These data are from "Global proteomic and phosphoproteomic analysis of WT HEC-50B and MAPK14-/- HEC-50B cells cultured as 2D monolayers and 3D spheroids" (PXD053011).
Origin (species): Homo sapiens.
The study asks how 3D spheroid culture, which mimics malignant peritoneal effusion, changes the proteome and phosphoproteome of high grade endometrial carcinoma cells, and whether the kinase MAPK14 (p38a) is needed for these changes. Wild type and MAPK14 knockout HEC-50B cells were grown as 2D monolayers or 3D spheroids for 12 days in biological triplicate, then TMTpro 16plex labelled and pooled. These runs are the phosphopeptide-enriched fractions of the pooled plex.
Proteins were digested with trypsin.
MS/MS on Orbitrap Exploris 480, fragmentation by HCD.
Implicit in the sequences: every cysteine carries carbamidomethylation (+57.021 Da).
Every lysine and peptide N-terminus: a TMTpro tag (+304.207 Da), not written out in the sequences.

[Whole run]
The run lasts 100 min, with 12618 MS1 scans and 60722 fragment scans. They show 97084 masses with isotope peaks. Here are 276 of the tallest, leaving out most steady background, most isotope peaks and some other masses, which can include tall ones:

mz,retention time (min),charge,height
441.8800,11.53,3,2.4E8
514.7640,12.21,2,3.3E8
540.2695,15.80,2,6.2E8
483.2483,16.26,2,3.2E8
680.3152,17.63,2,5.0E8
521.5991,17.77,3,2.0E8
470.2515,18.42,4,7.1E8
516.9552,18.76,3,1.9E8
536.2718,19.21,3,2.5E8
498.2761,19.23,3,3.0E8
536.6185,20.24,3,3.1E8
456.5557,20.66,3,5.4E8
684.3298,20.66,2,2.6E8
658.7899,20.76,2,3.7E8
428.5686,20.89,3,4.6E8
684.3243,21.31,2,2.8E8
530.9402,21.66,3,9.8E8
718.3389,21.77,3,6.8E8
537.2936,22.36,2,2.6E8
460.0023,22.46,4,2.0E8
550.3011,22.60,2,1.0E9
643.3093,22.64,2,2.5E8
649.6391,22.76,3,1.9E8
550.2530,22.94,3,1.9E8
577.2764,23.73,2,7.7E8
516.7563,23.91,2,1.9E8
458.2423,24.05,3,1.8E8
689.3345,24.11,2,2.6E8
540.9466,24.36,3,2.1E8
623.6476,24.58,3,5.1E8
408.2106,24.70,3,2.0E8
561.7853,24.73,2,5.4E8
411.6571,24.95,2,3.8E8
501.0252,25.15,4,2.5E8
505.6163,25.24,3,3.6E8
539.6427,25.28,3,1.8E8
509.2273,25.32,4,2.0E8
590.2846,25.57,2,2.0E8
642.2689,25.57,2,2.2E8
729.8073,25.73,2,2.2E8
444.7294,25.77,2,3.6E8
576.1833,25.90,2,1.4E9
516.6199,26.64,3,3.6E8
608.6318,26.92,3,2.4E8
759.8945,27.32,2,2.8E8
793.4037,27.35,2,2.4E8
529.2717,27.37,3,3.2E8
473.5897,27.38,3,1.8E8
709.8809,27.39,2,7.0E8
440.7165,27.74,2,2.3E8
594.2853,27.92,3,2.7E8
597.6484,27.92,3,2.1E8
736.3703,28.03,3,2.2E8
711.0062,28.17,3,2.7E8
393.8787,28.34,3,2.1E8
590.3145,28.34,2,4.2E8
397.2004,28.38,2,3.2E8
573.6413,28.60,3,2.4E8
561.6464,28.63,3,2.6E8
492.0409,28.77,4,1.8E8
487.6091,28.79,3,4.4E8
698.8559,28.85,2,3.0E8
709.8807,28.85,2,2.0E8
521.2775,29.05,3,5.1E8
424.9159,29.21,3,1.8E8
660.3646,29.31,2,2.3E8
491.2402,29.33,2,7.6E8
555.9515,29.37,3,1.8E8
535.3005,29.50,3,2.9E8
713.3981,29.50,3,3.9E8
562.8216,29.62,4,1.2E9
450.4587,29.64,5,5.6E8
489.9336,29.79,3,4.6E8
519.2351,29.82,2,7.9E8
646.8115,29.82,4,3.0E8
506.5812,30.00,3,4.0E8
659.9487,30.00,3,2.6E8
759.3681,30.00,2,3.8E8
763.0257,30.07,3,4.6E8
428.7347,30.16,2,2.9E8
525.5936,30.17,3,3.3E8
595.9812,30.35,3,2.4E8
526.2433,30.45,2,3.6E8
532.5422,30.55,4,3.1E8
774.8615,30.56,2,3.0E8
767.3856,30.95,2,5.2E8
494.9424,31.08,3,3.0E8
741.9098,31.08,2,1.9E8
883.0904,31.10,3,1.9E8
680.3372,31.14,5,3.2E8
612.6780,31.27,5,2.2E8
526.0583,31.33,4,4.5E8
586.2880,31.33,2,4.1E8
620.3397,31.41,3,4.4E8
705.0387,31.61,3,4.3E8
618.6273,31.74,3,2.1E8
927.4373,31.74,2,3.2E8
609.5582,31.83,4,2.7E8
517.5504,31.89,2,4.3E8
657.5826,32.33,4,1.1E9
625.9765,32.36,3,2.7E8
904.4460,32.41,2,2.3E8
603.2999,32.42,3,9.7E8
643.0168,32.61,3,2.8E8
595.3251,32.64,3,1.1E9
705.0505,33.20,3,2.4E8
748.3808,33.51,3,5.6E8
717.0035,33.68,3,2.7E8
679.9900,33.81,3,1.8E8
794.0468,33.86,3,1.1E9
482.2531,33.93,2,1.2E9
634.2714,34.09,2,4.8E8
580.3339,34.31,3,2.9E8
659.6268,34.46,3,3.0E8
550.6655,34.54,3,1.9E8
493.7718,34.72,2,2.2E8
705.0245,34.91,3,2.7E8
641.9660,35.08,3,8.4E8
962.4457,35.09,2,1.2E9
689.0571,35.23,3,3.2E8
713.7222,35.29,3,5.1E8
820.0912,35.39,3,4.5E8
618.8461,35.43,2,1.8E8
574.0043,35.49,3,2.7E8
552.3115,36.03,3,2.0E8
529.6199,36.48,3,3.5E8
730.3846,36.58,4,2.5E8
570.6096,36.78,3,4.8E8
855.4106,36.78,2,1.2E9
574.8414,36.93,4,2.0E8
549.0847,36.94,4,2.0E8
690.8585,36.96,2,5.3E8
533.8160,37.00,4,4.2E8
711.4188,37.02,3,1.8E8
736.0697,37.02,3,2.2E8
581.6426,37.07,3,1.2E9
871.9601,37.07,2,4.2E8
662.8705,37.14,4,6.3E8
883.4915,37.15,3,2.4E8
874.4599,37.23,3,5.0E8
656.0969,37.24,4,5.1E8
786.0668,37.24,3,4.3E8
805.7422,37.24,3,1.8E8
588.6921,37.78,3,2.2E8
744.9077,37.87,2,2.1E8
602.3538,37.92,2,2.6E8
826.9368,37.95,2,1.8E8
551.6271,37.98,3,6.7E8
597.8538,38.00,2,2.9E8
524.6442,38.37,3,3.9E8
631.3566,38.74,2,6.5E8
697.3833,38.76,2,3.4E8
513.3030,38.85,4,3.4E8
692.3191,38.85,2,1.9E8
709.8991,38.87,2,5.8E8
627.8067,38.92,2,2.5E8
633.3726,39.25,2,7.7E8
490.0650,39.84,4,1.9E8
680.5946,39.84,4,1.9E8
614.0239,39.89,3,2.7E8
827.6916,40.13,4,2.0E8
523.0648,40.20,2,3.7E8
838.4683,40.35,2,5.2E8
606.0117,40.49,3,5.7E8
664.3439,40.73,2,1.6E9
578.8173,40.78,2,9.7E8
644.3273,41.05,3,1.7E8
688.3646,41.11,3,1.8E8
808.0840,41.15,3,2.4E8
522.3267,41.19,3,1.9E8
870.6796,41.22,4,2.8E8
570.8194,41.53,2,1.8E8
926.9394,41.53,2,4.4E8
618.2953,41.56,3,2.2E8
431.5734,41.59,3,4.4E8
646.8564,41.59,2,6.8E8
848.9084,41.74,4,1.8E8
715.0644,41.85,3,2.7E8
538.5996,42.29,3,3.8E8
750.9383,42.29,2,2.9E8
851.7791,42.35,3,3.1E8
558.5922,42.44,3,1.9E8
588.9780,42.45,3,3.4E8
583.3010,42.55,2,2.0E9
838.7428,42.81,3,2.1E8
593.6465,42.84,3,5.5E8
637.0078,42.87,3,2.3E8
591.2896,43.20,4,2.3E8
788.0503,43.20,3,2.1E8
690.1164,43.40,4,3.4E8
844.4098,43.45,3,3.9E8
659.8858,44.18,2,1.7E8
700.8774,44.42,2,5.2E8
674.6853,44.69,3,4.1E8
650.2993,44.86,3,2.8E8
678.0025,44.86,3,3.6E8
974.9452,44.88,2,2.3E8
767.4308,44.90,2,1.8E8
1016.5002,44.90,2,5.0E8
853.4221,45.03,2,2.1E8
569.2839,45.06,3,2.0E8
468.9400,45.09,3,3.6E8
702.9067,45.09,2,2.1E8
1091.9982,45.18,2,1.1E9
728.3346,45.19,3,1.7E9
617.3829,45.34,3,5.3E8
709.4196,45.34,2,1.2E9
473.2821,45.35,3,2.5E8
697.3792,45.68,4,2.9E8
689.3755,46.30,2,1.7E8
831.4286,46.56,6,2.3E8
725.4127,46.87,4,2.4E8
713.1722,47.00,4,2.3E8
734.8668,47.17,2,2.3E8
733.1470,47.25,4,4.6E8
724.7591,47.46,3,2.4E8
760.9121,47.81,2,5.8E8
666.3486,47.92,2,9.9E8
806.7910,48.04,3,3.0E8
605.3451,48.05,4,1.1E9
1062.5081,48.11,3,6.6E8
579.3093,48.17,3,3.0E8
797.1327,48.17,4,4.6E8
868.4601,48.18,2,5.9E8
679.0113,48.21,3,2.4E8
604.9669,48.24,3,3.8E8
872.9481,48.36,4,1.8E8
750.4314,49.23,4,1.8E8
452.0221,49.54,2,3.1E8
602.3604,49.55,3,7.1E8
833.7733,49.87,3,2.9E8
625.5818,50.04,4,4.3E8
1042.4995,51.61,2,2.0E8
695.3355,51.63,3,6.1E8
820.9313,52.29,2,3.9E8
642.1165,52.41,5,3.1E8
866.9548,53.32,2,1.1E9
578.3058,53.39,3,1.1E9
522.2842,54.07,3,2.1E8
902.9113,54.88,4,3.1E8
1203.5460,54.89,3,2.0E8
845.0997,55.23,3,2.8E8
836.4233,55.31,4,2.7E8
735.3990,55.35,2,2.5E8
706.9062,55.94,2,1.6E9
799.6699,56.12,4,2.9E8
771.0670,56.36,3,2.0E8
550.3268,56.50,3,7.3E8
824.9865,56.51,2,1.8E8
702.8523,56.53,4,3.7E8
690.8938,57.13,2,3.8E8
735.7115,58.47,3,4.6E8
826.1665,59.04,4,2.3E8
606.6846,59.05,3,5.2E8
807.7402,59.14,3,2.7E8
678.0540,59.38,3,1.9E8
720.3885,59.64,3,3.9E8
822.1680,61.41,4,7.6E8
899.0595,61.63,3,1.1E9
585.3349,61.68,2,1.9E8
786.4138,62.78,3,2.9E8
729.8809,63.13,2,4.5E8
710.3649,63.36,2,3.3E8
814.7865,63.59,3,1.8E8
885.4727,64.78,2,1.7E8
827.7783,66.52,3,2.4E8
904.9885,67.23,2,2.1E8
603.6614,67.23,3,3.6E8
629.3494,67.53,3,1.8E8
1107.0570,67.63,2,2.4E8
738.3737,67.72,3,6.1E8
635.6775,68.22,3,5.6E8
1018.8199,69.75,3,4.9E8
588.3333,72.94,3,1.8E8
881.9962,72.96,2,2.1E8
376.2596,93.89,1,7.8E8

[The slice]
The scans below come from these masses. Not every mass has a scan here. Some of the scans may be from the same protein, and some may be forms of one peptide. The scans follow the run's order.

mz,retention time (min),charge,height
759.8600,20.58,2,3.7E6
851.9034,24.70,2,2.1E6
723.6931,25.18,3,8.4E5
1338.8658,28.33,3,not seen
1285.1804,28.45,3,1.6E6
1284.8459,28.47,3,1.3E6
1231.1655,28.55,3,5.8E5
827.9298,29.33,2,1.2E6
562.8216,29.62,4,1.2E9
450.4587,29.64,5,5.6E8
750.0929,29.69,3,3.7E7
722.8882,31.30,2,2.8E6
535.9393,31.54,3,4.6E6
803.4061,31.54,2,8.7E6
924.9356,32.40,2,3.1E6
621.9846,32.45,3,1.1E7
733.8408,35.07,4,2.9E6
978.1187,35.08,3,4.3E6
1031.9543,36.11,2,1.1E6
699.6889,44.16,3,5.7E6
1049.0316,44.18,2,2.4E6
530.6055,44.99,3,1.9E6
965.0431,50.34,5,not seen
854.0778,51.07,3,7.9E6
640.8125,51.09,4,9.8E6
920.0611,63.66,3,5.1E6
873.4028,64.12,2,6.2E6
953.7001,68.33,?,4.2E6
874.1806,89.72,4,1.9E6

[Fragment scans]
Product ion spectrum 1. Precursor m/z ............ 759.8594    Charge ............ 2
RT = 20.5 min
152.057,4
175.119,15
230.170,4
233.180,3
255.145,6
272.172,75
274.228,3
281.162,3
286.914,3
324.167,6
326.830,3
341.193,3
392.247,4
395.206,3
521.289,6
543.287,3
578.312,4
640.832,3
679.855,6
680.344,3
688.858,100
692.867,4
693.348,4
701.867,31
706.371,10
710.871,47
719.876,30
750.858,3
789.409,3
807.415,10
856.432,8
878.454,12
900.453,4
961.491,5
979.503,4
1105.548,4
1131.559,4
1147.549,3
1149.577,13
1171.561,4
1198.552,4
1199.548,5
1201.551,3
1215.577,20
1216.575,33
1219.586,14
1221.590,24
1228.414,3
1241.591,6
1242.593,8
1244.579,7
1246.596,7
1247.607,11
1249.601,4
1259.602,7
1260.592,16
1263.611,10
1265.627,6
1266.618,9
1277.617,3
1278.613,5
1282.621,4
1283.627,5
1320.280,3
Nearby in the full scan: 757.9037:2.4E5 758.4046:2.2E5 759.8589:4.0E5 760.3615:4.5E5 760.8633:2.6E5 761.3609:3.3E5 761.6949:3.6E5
Possible sequences:
1. SEGQTATTS(ph)PR | confident
From: Adenomatous polyposis coli protein (APC, P25054)
Fragment assignments: y1 175.119, y2-NH3 255.145, y2 272.172, y3-H3PO4 341.193, b1 392.247, b2 521.289, y5-H3PO4 543.287, b3 578.312, b4 706.371, parent-H3PO4++ 710.871, parent-H2O++ 750.858, b5-H2O 789.409, b5 807.415, b6 878.454, y9-H3PO4 900.453, b7-H2O 961.491, b7 979.503, b9-H3PO4 1149.577

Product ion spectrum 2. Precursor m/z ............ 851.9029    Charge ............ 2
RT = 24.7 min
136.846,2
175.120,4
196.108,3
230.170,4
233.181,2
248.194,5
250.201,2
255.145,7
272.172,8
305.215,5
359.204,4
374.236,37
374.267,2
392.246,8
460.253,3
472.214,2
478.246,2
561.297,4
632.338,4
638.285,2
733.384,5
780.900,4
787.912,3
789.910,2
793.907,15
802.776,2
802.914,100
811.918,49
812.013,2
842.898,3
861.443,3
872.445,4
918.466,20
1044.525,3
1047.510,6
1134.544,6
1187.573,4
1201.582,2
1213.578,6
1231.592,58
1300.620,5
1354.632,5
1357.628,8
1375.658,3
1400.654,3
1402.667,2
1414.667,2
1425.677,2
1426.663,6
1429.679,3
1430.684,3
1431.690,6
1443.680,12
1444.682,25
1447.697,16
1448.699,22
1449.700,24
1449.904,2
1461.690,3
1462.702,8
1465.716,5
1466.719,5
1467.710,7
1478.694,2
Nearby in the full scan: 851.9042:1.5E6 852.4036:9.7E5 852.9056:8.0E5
Possible sequences:
1. S(ph)PSEGQTATTSPR | confident
From: Adenomatous polyposis coli protein (APC, P25054)
Fragment assignments: y1 175.120, y2-NH3 255.145, y2 272.172, whole tag 305.215, y3 359.204, y4 460.253, b1 472.214, y5 561.297, y6 632.338, b3-H2O 638.285, y7 733.384, parent-H3PO4++ 802.914, parent-H2O++ 842.898, y8 861.443, b6-H3PO4 872.445, y9 918.466, b8-H3PO4 1044.525, y10 1047.510, y11 1134.544, y12-H2O 1213.578, y12 1231.592

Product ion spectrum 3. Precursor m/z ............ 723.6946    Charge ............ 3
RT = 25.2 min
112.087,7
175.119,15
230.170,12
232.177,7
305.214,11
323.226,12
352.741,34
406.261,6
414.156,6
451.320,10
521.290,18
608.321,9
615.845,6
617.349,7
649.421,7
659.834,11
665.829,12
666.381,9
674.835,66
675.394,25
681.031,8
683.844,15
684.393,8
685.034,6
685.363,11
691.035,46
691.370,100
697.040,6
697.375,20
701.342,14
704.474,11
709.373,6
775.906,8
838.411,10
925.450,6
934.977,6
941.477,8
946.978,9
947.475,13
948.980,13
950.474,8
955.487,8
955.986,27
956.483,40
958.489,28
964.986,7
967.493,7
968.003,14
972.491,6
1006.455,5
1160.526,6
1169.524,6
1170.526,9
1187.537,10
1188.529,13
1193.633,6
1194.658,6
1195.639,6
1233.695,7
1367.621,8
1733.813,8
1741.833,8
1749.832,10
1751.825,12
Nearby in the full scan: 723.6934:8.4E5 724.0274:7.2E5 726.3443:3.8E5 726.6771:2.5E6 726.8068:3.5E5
Possible sequences:
1. TDSTESSGTQS(ph)PKR | probable
2. TDSTESS(ph)GTQSPKR | unlikely
From: Adenomatous polyposis coli protein (APC, P25054)
Fragment assignments (first sequence): R-NH3 immonium 112.087, y1 175.119, whole tag 305.214, y3++ 352.741, b1 406.261, b2 521.290, b3 608.321, y9-H3PO4++ 617.349, parent-H3PO4+++ 691.035, parent-H3PO4+++ isotope 691.370, y3 704.474, b4 709.373, y12-H3PO4++ 775.906, b5 838.411, b6 925.450, y9-H3PO4 1233.695, b11-H3PO4 1367.621

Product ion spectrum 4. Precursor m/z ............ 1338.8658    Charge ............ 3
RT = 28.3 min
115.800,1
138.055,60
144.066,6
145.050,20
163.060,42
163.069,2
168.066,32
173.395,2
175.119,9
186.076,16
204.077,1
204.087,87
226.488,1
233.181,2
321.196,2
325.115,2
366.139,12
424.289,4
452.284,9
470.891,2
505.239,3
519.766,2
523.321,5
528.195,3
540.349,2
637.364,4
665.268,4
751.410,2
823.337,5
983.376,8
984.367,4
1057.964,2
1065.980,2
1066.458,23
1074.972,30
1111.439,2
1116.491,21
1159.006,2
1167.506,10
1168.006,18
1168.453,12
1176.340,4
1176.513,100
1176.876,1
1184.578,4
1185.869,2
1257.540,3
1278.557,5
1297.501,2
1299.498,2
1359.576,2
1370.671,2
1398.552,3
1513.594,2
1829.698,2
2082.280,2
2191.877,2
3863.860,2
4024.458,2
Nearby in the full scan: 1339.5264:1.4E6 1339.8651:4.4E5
Possible sequences:
1. FAN(HexNAc2Hex9)NTEGQCGTCTNDR selected as M+1 | probable
From: Mucin-5AC (MUC5AC, P98088)
Fragment assignments: HexNAc fragment oxonium 138.055, HexNAc fragment oxonium 144.066, HexNAc-2H2O oxonium 168.066, y1 175.119, HexNAc-H2O oxonium 186.076, HexNAc oxonium 204.087, HexHexNAc oxonium 366.139, a1 424.289, b1 452.284, y4 505.239, b2 523.321, Hex2HexNAc oxonium 528.195, b3 637.364, y5 665.268, b4 751.410, y7 823.337, y8 983.376, Y0++ 1074.972, y9 1111.439, y10 1168.453, Y1++ 1176.513, y11 1297.501, y12 1398.552

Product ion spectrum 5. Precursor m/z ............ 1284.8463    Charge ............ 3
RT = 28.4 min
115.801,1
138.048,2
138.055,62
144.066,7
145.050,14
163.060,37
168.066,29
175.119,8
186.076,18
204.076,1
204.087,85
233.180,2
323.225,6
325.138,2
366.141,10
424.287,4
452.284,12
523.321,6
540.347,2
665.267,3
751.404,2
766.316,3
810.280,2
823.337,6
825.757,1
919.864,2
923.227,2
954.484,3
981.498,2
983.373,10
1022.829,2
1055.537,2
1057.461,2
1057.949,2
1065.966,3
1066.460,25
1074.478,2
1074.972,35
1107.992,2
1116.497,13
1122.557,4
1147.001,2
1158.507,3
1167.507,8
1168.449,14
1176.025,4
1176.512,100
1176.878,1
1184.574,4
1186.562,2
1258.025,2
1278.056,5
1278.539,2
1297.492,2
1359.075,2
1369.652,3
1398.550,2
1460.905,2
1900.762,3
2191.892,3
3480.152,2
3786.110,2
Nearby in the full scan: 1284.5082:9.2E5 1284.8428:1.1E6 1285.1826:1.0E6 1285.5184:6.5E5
Possible sequences:
1. FAN(HexNAc2Hex8)NTEGQCGTCTNDR selected as M+1 | probable
From: Mucin-5AC (MUC5AC, P98088)
Fragment assignments: HexNAc fragment oxonium 138.055, HexNAc fragment oxonium 144.066, HexNAc-2H2O oxonium 168.066, y1 175.119, HexNAc-H2O oxonium 186.076, HexNAc oxonium 204.087, HexHexNAc oxonium 366.141, a1 424.287, b1 452.284, b2 523.321, y5 665.267, b4 751.404, y6 766.316, y7 823.337, b6 981.498, y8 983.373, Y0++ 1074.972, y10 1168.449, Y1++ 1176.512, Y2++ 1278.056, y11 1297.492, Y3++ 1359.075, y12 1398.550

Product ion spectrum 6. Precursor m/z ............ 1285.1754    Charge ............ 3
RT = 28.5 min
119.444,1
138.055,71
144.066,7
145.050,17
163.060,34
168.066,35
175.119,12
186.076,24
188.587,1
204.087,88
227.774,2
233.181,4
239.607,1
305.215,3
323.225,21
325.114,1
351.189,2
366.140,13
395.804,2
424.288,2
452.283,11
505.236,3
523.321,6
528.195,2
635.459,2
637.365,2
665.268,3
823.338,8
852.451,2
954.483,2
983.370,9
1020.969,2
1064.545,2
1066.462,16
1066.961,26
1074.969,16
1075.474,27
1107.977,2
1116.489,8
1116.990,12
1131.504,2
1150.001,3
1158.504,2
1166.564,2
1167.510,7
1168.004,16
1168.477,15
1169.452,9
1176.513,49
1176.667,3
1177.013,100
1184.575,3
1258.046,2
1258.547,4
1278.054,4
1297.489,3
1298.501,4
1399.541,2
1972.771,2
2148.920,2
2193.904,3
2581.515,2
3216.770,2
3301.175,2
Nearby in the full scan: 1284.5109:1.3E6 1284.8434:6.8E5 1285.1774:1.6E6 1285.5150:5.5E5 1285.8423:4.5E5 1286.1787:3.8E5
Possible sequences:
1. FAN(HexNAc2Hex8)NTEGQCGTCTNDR selected as M+2 | probable
From: Mucin-5AC (MUC5AC, P98088)
Fragment assignments: HexNAc fragment oxonium 138.055, HexNAc fragment oxonium 144.066, HexNAc-2H2O oxonium 168.066, y1 175.119, HexNAc-H2O oxonium 186.076, HexNAc oxonium 204.087, whole tag 305.215, HexHexNAc oxonium 366.140, a1 424.288, b1 452.283, y4 505.236, b2 523.321, Hex2HexNAc oxonium 528.195, b3 637.365, y5 665.268, y7 823.338, b5 852.451, y8 983.370, Y0++ 1074.969, Y0++ isotope 1075.474, Y1++ 1176.513, Y1++ isotope 1177.013, Y2++ 1278.054, y11 1297.489, y11 isotope 1298.501, Y0 2148.920

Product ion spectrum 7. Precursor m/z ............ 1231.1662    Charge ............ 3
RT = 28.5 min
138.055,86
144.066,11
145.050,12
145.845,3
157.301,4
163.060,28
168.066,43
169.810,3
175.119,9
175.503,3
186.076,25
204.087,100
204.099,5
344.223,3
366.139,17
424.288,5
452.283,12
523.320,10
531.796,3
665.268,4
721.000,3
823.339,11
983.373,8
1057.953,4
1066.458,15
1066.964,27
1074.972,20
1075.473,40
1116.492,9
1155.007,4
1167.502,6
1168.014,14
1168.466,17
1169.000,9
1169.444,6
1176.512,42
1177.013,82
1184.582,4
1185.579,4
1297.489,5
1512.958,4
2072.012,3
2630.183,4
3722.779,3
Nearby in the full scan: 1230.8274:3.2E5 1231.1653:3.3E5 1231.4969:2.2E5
Possible sequences:
1. FAN(HexNAc2Hex7)NTEGQCGTCTNDR selected as M+2 | probable
From: Mucin-5AC (MUC5AC, P98088)
Fragment assignments: HexNAc fragment oxonium 138.055, HexNAc fragment oxonium 144.066, HexNAc-2H2O oxonium 168.066, y1 175.119, HexNAc-H2O oxonium 186.076, HexNAc oxonium 204.087, HexHexNAc oxonium 366.139, a1 424.288, b1 452.283, b2 523.320, y5 665.268, y7 823.339, y8 983.373, Y0++ 1074.972, Y0++ isotope 1075.473, Y1++ 1176.512, Y1++ isotope 1177.013, y11 1297.489

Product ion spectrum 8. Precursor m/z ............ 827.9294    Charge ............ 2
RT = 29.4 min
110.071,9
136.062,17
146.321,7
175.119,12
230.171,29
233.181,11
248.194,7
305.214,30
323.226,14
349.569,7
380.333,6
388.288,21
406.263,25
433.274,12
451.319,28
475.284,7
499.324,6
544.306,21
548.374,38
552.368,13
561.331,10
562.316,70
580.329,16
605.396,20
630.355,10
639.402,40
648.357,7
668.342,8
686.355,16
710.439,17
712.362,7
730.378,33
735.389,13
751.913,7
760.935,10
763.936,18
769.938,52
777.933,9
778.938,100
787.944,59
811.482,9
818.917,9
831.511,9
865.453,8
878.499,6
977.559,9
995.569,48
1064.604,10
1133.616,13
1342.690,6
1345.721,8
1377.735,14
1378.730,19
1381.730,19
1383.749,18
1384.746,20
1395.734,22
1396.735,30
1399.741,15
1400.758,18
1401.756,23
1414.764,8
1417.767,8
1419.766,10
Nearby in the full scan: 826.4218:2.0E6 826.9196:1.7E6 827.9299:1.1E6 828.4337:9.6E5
Possible sequences:
1. TSS(ph)PSTASTK | likely
2. TSSPS(ph)TASTK | unlikely
3. TS(ph)SPSTASTK | unlikely
From: Adenomatous polyposis coli protein (APC, P25054)
Fragment assignments (first sequence): whole tag 305.214, b1 406.263, y1 451.319, b2-H2O 475.284, y2 552.368, b3-H3PO4 562.316, y3 639.402, y4 710.439, parent-H3PO4++ 778.938, y5 811.482, parent-H2O++ 818.917, y7-H2O 977.559, y7 995.569, y8-H3PO4 1064.604

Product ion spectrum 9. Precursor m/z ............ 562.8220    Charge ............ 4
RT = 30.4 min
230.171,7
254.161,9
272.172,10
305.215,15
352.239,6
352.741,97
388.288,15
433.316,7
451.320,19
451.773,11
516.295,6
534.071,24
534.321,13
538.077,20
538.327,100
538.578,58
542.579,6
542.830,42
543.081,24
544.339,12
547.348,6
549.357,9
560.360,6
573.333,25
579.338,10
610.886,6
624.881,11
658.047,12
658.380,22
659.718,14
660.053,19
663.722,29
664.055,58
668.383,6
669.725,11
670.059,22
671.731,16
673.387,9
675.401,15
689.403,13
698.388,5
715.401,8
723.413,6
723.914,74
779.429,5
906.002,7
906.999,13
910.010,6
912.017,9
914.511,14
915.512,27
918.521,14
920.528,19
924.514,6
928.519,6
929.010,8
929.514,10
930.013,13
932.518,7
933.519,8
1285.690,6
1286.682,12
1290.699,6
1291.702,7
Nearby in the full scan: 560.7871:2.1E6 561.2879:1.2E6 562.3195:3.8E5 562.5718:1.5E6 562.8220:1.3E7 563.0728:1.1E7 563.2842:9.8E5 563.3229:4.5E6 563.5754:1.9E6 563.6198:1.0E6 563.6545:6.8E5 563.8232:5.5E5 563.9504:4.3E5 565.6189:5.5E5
Possible sequences:
1. RKPEEES(ph)PRK | confident
From: Nuclear autoantigenic sperm protein (NASP, P49321)
Fragment assignments: whole tag 305.215, y3++ 352.741, a1 433.316, y1 451.320, y5-H3PO4++ 451.773, y6-H3PO4++ 516.295, parent-H3PO4++++ 538.327, parent-H3PO4++++ isotope 538.578, b4++ 560.360, b5++ 624.881, b6++ 689.403, b7-H3PO4++ 723.914

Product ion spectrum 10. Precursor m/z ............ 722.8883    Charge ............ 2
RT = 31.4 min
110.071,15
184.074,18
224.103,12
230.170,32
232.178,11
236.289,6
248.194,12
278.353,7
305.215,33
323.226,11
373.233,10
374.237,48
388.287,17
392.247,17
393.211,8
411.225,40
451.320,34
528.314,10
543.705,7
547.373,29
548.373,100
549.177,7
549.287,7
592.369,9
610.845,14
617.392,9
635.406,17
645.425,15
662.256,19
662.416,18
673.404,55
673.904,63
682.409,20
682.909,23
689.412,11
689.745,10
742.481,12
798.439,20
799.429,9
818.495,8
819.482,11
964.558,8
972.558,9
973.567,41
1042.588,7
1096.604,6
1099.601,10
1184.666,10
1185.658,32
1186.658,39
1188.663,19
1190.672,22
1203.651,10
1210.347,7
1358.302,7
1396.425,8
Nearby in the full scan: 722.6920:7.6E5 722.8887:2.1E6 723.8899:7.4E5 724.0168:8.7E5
Possible sequences:
1. S(ph)PGPSSPK | confident
From: Isoform 3 of LIM domain kinase 2 (LIMK2, P53671-3) (or a close relative)
Fragment assignments: whole tag 305.215, y1 451.320, b3-H3PO4 528.314, y2 548.373, y3-H2O 617.392, y3 635.406, parent-H3PO4++ 673.904, b6-H3PO4 799.429, y5 819.482, y7 973.567

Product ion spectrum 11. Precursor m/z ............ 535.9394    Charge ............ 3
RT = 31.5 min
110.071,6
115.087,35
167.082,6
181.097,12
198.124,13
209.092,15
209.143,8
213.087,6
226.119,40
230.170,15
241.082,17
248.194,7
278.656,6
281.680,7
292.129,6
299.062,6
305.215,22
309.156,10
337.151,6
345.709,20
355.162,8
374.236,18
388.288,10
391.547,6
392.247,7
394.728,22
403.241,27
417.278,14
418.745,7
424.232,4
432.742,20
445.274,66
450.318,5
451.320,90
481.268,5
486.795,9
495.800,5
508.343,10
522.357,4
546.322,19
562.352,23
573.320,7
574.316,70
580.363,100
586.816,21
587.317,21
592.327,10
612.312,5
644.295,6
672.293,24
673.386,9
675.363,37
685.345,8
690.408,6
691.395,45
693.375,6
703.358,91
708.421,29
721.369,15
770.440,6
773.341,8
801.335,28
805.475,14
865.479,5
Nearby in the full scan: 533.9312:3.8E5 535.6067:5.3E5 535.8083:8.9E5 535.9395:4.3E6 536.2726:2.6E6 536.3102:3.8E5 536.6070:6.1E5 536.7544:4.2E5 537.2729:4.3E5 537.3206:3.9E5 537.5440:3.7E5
Possible sequences:
1. S(ph)AEEPQEK | confident
From: Nuclear autoantigenic sperm protein (NASP, P49321)
Fragment assignments: int PQ-CO 198.124, int PQ 226.119, y2-H2O++ 281.680, whole tag 305.215, int EPQ-H2O 337.151, y3-H2O++ 345.709, int EPQ 355.162, y4-NH3++ 394.728, y4++ 403.241, b2-H3PO4 445.274, y1 451.320, y2-H2O 562.352, b3-H3PO4 574.316, y2 580.363, a3 644.295, b3 672.293, y3-H2O 690.408, y3-NH3 691.395, b4-H3PO4 703.358, y3 708.421, a4 773.341, b4 801.335, y4 805.475

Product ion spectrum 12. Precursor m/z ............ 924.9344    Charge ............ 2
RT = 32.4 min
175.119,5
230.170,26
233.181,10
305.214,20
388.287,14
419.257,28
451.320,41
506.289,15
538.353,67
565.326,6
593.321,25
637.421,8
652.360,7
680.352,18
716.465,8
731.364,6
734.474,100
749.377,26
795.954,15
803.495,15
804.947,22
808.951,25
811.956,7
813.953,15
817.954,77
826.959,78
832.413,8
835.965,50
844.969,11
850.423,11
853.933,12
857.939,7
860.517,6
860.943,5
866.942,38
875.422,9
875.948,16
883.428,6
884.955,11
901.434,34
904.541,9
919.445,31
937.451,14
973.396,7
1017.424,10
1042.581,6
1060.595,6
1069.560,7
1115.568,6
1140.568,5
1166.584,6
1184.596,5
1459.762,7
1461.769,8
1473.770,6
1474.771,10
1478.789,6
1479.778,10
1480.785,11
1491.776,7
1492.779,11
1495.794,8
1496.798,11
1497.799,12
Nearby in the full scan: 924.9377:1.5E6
Possible sequences:
1. NSSSS(ph)TS(ph)PVSK | probable
From: Adenomatous polyposis coli protein (APC, P25054)
Fragment assignments: whole tag 305.214, b1 419.257, y1 451.320, b2 506.289, y2 538.353, a3 565.326, b3 593.321, y3 637.421, a4 652.360, b4 680.352, y4-H2O 716.465, y4 734.474, b5-H3PO4 749.377, y5-H3PO4 803.495, b6-H3PO4 850.423, parent-H3PO4++ 875.948, y6-H3PO4 904.541, b7-H3PO4 1017.424

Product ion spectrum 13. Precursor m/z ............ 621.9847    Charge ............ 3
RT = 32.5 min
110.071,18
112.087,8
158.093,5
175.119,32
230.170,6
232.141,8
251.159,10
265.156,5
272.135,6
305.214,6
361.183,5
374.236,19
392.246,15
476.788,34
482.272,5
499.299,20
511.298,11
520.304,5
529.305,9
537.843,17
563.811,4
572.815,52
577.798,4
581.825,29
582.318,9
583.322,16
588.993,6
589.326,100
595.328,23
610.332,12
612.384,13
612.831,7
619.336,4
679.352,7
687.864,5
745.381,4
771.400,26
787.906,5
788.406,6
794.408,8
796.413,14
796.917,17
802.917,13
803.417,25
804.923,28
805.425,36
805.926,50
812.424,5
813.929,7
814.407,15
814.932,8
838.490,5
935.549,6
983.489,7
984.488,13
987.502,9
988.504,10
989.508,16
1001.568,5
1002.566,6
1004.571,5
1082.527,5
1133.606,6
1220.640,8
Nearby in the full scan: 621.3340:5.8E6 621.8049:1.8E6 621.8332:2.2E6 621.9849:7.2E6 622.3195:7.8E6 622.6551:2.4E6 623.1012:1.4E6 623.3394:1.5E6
Possible sequences:
1. SHSES(ph)PSRLPINR | likely
2. SHS(ph)ESPSRLPINR | unlikely
From: Adenomatous polyposis coli protein (APC, P25054)
Fragment assignments (first sequence): H immonium 110.071, R-NH3 immonium 112.087, y1-NH3 158.093, y1 175.119, b2++ 265.156, y2-NH3 272.135, whole tag 305.214, b1 392.246, y8++ 476.788, y4-NH3 482.272, y4 499.299, b2-H2O 511.298, b2 529.305, b8-H3PO4++ 577.798, parent-H3PO4+++ 589.326, y5 612.384, y11-H3PO4++ 619.336, y12-H3PO4++ 687.864, b4 745.381, b5-H3PO4 814.407, y7-NH3 838.490, y8-NH3 935.549

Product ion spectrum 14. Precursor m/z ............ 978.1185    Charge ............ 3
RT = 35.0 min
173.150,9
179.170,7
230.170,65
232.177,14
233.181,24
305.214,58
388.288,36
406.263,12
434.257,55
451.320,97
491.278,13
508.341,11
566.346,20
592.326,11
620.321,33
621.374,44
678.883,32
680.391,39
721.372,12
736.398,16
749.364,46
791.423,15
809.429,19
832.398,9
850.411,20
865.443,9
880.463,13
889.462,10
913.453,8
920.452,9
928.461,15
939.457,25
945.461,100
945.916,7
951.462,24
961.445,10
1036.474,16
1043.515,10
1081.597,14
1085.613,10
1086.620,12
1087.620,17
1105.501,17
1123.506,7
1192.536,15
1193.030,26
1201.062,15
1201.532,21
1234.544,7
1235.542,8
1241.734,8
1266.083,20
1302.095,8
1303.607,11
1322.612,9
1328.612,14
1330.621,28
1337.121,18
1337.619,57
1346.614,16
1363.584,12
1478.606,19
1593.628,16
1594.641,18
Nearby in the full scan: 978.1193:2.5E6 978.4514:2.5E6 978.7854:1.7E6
Possible sequences:
1. EGEETEGS(ph)EEDDKENDK | confident
From: Nuclear autoantigenic sperm protein (NASP, P49321)
Fragment assignments: whole tag 305.214, a1 406.263, b1 434.257, y1 451.320, b2 491.278, y2 566.346, a3 592.326, b3 620.321, y5++ 621.374, y6++ 678.883, y3 680.391, a4 721.372, y7++ 736.398, b4 749.364, y4-H2O 791.423, y4 809.429, b5-H2O 832.398, b5 850.411, y9++ 865.443, y11-H3PO4++ 928.461, parent-H3PO4+++ 945.461, b6-H2O 961.445, b7 1036.474, y13-H3PO4++ 1043.515, b8-H3PO4 1105.501, b16-H3PO4++ 1192.536, b16-H3PO4++ isotope 1193.030, y16-H3PO4++ 1201.062, b9-H3PO4 1234.544, b9-H3PO4 isotope 1235.542, y5 1241.734, b10-H3PO4 1363.584, b11-H3PO4 1478.606, b12-H3PO4 1593.628, b12-H3PO4 isotope 1594.641

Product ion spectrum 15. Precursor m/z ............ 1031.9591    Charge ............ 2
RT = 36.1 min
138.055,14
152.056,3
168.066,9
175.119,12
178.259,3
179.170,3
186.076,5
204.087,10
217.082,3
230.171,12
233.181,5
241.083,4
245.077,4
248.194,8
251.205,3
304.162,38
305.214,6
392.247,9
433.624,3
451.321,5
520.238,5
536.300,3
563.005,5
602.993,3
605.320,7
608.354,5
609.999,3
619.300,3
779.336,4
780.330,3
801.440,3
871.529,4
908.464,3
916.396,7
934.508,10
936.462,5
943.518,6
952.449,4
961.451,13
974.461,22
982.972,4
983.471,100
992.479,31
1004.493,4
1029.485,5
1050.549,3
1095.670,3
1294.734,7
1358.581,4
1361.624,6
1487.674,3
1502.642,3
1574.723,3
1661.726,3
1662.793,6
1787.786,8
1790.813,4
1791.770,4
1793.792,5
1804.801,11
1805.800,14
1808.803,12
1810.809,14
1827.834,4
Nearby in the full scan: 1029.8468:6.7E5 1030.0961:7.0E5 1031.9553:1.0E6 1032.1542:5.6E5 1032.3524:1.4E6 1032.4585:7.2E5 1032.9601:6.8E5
Possible sequences:
1. SSGS(ph)TTELHCVTDER | likely
2. SSGST(ph)TELHCVTDER | unlikely
3. SSGSTT(ph)ELHCVTDER | unlikely
From: Adenomatous polyposis coli protein (APC, P25054)
Fragment assignments (first sequence): y1 175.119, y2 304.162, whole tag 305.214, b1 392.247, y4 520.238, b3 536.300, b4-H3PO4 605.320, y5 619.300, y6 779.336, y7 916.396, b7-H3PO4 936.462, parent-H3PO4++ 982.972, y8 1029.485, b14-H3PO4 1790.813

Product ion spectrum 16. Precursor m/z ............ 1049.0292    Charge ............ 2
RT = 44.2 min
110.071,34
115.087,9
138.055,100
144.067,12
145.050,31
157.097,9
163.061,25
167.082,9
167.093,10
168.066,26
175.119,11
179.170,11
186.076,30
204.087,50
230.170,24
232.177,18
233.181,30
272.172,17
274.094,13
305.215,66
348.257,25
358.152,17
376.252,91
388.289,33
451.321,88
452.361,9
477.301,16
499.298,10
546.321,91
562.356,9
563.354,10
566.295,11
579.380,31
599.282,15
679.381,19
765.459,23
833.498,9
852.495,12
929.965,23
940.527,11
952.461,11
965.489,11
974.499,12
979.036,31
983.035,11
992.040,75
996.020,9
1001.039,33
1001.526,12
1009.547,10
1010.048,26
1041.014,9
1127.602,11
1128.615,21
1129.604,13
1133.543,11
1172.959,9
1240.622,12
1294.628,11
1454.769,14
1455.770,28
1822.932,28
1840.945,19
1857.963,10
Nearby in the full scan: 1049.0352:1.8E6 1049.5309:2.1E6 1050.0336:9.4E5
Possible sequences:
1. ATS(ph)PTQSTSSWQK | probable
From: Mucin-5AC (MUC5AC, P98088)
Fragment assignments: whole tag 305.215, a1 348.257, b1 376.252, y1 451.321, b2 477.301, b3-H3PO4 546.321, y2-NH3 562.356, y2 579.380, y3 765.459, y4 852.495, y7 1127.602

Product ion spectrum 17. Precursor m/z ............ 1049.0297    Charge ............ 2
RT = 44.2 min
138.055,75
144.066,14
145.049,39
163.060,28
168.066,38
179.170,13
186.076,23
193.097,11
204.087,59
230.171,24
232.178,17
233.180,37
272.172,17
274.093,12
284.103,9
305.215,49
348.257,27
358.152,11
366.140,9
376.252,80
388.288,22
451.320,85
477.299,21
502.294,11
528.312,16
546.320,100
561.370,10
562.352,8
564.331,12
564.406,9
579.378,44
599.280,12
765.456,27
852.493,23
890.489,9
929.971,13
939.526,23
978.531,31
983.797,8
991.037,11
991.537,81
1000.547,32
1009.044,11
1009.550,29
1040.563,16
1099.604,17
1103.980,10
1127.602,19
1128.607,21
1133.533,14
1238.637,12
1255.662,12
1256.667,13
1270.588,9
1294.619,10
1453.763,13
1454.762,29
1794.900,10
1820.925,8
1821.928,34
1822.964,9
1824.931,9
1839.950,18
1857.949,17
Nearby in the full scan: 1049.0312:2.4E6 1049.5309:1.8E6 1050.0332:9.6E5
The same precursor as scan 16 and at about the same time. Recurring here: scan 16's b1, b2, y1, y2, y3, y4 and y7.
Possible sequences:
1. ATS(ph)PTQSTSSWQK | probable
2. ATSPT(ph)QSTSSWQK | unlikely
From: Mucin-5AC (MUC5AC, P98088)
Fragment assignments (first sequence): whole tag 305.215, a1 348.257, b1 376.252, y1 451.320, b2 477.299, b3-H3PO4 546.320, y2-H2O 561.370, y2-NH3 562.352, y2 579.378, y3 765.456, y4 852.493, y5 939.526, y6 1040.563, y7 1127.602, y7 isotope 1128.607, y8-NH3 1238.637, y8 1255.662, y8 isotope 1256.667, y10 1453.763

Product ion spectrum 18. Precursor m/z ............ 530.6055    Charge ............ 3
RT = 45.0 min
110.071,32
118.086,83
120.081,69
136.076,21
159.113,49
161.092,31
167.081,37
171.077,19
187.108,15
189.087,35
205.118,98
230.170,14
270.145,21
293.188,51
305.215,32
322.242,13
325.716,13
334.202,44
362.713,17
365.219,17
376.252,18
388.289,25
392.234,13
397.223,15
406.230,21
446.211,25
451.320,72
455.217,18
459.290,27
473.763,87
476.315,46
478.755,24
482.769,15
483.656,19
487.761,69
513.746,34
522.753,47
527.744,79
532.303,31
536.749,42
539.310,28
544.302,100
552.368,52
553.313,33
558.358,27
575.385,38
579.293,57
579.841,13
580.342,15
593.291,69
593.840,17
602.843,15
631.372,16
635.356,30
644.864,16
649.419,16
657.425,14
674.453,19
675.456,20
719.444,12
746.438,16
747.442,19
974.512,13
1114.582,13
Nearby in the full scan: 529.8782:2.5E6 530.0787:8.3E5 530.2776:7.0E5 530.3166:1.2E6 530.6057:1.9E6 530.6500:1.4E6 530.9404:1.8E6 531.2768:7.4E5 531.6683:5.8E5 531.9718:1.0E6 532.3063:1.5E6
Possible sequences:
1. RHS(ph)GSYLVTSV | confident
From: Adenomatous polyposis coli protein (APC, P25054)
Fragment assignments: H immonium 110.071, y1 118.086, Y immonium 136.076, y2-H2O 187.108, y2 205.118, whole tag 305.215, b3-H3PO4++ 334.202, b4-H3PO4++ 362.713, b5-H3PO4++ 406.230, b5-H2O++ 446.211, b5++ 455.217, b6-H3PO4++ 487.761, b6-H2O++ 527.744, b6++ 536.749, b7-H3PO4++ 544.302, b7++ 593.291, b8-H3PO4++ 593.840, b6-H3PO4 974.512

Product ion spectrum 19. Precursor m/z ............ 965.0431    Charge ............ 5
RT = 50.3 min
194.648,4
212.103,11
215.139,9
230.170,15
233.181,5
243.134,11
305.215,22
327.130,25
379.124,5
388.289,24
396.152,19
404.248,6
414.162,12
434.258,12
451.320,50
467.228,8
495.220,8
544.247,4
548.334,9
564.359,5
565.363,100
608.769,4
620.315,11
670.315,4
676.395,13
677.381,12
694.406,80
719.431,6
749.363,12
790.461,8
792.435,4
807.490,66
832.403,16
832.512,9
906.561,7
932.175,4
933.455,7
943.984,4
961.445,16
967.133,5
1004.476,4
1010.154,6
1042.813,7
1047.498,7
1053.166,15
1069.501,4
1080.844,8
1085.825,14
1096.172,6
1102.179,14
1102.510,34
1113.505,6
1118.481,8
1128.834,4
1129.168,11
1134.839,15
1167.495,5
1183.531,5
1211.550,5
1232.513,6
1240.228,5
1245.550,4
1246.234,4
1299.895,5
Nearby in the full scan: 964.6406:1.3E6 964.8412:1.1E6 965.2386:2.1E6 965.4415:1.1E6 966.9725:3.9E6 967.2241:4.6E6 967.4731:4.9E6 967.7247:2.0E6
Possible sequences:
1. EGEET(ph)EGS(ph)EEDDKENDKTEEM(ox)PNDSVLENK selected as M+2 | likely
2. EGEET(ph)EGSEEDDKENDKTEEM(ox)PNDS(ph)VLENK selected as M+2 | unlikely
3. EGEETEGS(ph)EEDDKENDKTEEM(ox)PNDS(ph)VLENK selected as M+2 | unlikely
From: Nuclear autoantigenic sperm protein (NASP, P49321), if the peptide is right
Fragment assignments (first sequence): int PN 212.103, int LE-CO 215.139, int LE 243.134, whole tag 305.215, int PND 327.130, y4++ 404.248, int PNDS 414.162, b1 434.258, y1 451.320, y2-NH3 548.334, y2 565.363, b3 620.315, y3-H2O 676.395, y3-NH3 677.381, y3 694.406, b4 749.363, y4-NH3 790.461, y4 807.490, b5-H3PO4 832.403, y5 906.561, b6-H3PO4 961.445, b20+++ 1118.481, b21+++ 1167.495, b16-H3PO4++ 1232.513

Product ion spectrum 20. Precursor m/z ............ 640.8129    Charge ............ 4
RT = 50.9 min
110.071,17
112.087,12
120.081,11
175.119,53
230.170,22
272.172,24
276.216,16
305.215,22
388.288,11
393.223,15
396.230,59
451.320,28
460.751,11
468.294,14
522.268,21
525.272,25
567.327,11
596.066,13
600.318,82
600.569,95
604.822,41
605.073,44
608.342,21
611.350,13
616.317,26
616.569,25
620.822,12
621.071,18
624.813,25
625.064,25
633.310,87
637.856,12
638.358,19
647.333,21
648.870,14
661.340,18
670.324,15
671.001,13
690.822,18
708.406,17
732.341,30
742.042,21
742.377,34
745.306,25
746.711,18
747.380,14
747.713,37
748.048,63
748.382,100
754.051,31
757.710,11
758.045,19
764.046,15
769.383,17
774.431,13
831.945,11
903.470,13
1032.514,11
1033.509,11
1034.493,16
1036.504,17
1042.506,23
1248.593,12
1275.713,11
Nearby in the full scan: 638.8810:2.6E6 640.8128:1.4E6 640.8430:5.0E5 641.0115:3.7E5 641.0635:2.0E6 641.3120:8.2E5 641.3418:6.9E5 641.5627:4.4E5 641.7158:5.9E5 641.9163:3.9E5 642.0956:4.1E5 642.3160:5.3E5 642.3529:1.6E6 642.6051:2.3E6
Possible sequences:
1. M(ox)KDT(ph)DSEEEIREAFR | confident
From: Calmodulin-1 (CALM1, P0DP23)
Fragment assignments: R-NH3 immonium 112.087, F immonium 120.081, y1 175.119, whole tag 305.215, y3 393.223, y6++ 396.230, y7++ 460.751, y4 522.268, y8++ 525.272, parent-H3PO4++++ 616.317, parent-H3PO4++++ isotope 616.569, parent-CH4SO++++ 624.813, parent-CH4SO++++ isotope 625.064, y10++ 633.310, y5-NH3 661.340, y11++ 690.822, y12-H3PO4++ 732.341, y6-NH3 774.431, y7-NH3 903.470, y8-NH3 1032.514, y8-NH3 isotope 1033.509, y10-NH3 1248.593

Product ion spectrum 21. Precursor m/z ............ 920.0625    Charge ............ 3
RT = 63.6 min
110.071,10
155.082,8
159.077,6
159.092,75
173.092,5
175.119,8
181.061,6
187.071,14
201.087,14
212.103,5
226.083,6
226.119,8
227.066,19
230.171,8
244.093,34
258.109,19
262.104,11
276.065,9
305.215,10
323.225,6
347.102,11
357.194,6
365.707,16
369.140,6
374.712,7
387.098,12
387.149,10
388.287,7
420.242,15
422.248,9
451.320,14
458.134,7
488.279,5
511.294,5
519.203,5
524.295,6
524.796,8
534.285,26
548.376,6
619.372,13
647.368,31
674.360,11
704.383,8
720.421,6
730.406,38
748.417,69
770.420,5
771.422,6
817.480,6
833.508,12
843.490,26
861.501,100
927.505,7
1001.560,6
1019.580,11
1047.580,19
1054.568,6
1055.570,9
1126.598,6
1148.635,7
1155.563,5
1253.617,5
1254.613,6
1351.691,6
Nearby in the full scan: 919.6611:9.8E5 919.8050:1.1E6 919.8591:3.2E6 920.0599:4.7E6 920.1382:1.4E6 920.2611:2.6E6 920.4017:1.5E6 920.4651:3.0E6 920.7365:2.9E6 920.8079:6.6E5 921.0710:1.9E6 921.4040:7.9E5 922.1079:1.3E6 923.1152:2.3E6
Possible sequences: no reliable match

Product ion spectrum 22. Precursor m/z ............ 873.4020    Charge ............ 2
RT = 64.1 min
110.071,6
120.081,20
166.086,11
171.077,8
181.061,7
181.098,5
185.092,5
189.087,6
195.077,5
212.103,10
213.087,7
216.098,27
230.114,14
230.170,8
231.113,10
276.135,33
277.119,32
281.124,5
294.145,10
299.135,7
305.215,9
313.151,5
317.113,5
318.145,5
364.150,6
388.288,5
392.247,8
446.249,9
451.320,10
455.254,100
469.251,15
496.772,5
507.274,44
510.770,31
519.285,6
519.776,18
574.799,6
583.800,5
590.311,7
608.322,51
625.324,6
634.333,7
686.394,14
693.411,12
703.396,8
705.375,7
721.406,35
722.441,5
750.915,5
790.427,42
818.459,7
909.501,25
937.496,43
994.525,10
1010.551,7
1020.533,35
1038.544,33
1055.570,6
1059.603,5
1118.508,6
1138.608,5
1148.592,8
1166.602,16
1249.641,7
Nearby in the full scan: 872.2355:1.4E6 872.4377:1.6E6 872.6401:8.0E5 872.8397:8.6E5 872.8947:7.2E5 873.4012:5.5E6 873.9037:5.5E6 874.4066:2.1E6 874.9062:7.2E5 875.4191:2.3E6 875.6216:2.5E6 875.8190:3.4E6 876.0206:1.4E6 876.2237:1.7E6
Possible sequences:
1. SDTIS(ph)FTQTSQF | confident
From: Excitatory amino acid transporter 3 (SLC1A1, P43005)
Fragment assignments: F immonium 120.081, y1 166.086, y2-H2O 276.135, y2-NH3 277.119, y2 294.145, whole tag 305.215, y3-NH3 364.150, b1 392.247, b2 507.274, b3-H2O 590.311, b3 608.322, a4 693.411, b4-H2O 703.396, b4 721.406, b5-H3PO4 790.427, b6-H3PO4 937.496, b7-H3PO4 1038.544, b7-H2O 1118.508, b8-H3PO4 1166.602

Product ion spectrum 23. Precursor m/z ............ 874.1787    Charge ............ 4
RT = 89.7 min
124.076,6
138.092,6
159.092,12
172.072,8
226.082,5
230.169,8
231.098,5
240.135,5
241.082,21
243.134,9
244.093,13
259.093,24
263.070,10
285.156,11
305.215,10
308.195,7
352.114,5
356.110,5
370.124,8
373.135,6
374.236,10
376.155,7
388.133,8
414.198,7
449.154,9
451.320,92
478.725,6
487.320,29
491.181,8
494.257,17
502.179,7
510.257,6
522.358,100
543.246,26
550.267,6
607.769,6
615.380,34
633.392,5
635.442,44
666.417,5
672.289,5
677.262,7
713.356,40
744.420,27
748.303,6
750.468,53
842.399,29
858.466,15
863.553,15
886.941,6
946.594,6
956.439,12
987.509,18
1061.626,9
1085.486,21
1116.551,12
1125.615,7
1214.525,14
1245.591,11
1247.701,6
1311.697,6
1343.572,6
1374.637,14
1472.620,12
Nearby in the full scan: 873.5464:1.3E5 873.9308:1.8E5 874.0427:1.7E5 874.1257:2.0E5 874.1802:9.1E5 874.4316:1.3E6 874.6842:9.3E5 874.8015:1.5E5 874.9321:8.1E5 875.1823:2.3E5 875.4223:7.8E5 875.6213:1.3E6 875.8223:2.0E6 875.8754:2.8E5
Possible sequences:
1. S(ph)LQENEEEEIGNLELAWDM(ox)LDLAK | confident
From: Nuclear autoantigenic sperm protein (NASP, P49321)
Fragment assignments: W immonium 159.092, int GN 172.072, int EN-H2O 226.082, int EE-CO 231.098, int EE-H2O 241.082, int EI 243.134, int EN 244.093, int EE 259.093, int DM(ox) 263.070, int IGN 285.156, whole tag 305.215, int EEE-H2O 370.124, int ENE 373.135, int DM(ox)L 376.155, int EEE 388.133, int EIGN 414.198, y1 451.320, b2-H3PO4 487.320, int DM(ox)LD 491.181, int ENEE 502.179, y2 522.358, b3-H3PO4 615.380, y3 635.442, b3 713.356, b4-H3PO4 744.420, y4 750.468, b4 842.399, b5-H3PO4 858.466, y5 863.553, y6-CH4SO 946.594, b5 956.439, b6-H3PO4 987.509, b6 1085.486, b7-H3PO4 1116.551, y7 1125.615, b7 1214.525, b8-H3PO4 1245.591, y8-CH4SO 1247.701, y8 1311.697, b8 1343.572, b9-H3PO4 1374.637, b9 1472.620

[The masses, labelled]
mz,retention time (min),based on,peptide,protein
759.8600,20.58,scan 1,SEGQTATTS(ph)PR,APC
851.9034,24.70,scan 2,S(ph)PSEGQTATTSPR,APC
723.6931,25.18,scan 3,TDSTESSGTQS(ph)PKR (site uncertain),APC
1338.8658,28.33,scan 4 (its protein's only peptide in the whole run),FAN(HexNAc2Hex9)NTEGQCGTCTNDR selected as M+1,MUC5AC (rests on one peptide)
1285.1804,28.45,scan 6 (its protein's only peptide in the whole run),FAN(HexNAc2Hex8)NTEGQCGTCTNDR selected as M+2,MUC5AC (rests on one peptide)
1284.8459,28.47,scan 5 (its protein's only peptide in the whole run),FAN(HexNAc2Hex8)NTEGQCGTCTNDR selected as M+1,MUC5AC (rests on one peptide)
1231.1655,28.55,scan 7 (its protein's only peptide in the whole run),FAN(HexNAc2Hex7)NTEGQCGTCTNDR selected as M+2,MUC5AC (rests on one peptide)
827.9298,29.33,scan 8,TSS(ph)PSTASTK (site uncertain),APC
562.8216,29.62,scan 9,RKPEEES(ph)PRK,NASP
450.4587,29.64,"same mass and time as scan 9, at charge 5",RKPEEES(ph)PRK,NASP
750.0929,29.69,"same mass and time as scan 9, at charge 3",RKPEEES(ph)PRK,NASP
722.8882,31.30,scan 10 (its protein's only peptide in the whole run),S(ph)PGPSSPK,LIMK2 (or a close relative) (rests on one peptide)
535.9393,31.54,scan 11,S(ph)AEEPQEK,NASP
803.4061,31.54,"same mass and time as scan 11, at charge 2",S(ph)AEEPQEK,NASP
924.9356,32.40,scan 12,NSSSS(ph)TS(ph)PVSK,APC
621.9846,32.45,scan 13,SHSES(ph)PSRLPINR (site uncertain),APC
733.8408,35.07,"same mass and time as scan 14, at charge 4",EGEETEGS(ph)EEDDKENDK,NASP
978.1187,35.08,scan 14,EGEETEGS(ph)EEDDKENDK,NASP
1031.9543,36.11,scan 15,SSGS(ph)TTELHCVTDER (site uncertain),APC
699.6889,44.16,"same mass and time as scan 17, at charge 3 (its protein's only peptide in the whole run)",ATS(ph)PTQSTSSWQK (site uncertain),MUC5AC (rests on one peptide)
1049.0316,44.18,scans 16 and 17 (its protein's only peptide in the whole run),ATS(ph)PTQSTSSWQK,MUC5AC (rests on one peptide)
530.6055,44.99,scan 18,RHS(ph)GSYLVTSV,APC
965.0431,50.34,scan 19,EGEET(ph)EGS(ph)EEDDKENDKTEEM(ox)PNDSVLENK selected as M+2 (uncertain),"NASP, if the peptide is right"
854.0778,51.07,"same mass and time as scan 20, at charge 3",M(ox)KDT(ph)DSEEEIREAFR,CALM1
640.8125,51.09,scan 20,M(ox)KDT(ph)DSEEEIREAFR,CALM1
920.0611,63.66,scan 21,unassigned,-
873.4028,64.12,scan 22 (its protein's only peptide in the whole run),SDTIS(ph)FTQTSQF,SLC1A1 (rests on one peptide)
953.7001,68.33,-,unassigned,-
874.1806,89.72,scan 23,S(ph)LQENEEEEIGNLELAWDM(ox)LDLAK,NASP

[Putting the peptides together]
- Scans 1, 2, 3, 8, 12, 13, 15 and 18: 8 peptides of Adenomatous polyposis coli protein (APC, P25054). These scans cover residues 905-919, 2238-2248, 2260-2272, 2348-2357, 2531-2543 and 2820-2843 of its 2843 residues.
- Scans 4, 5, 6, 7, 16 and 17: 2 peptides of Mucin-5AC (MUC5AC, P98088). These scans cover residues 2237-2249 and 5055-5070 of its 5654 residues.
- Scans 9, 11, 14 and 23: 4 peptides of Nuclear autoantigenic sperm protein (NASP, P49321). These scans cover residues 191-198, 473-489, 503-526 and 720-729 of its 788 residues. Scan 19 may belong here too.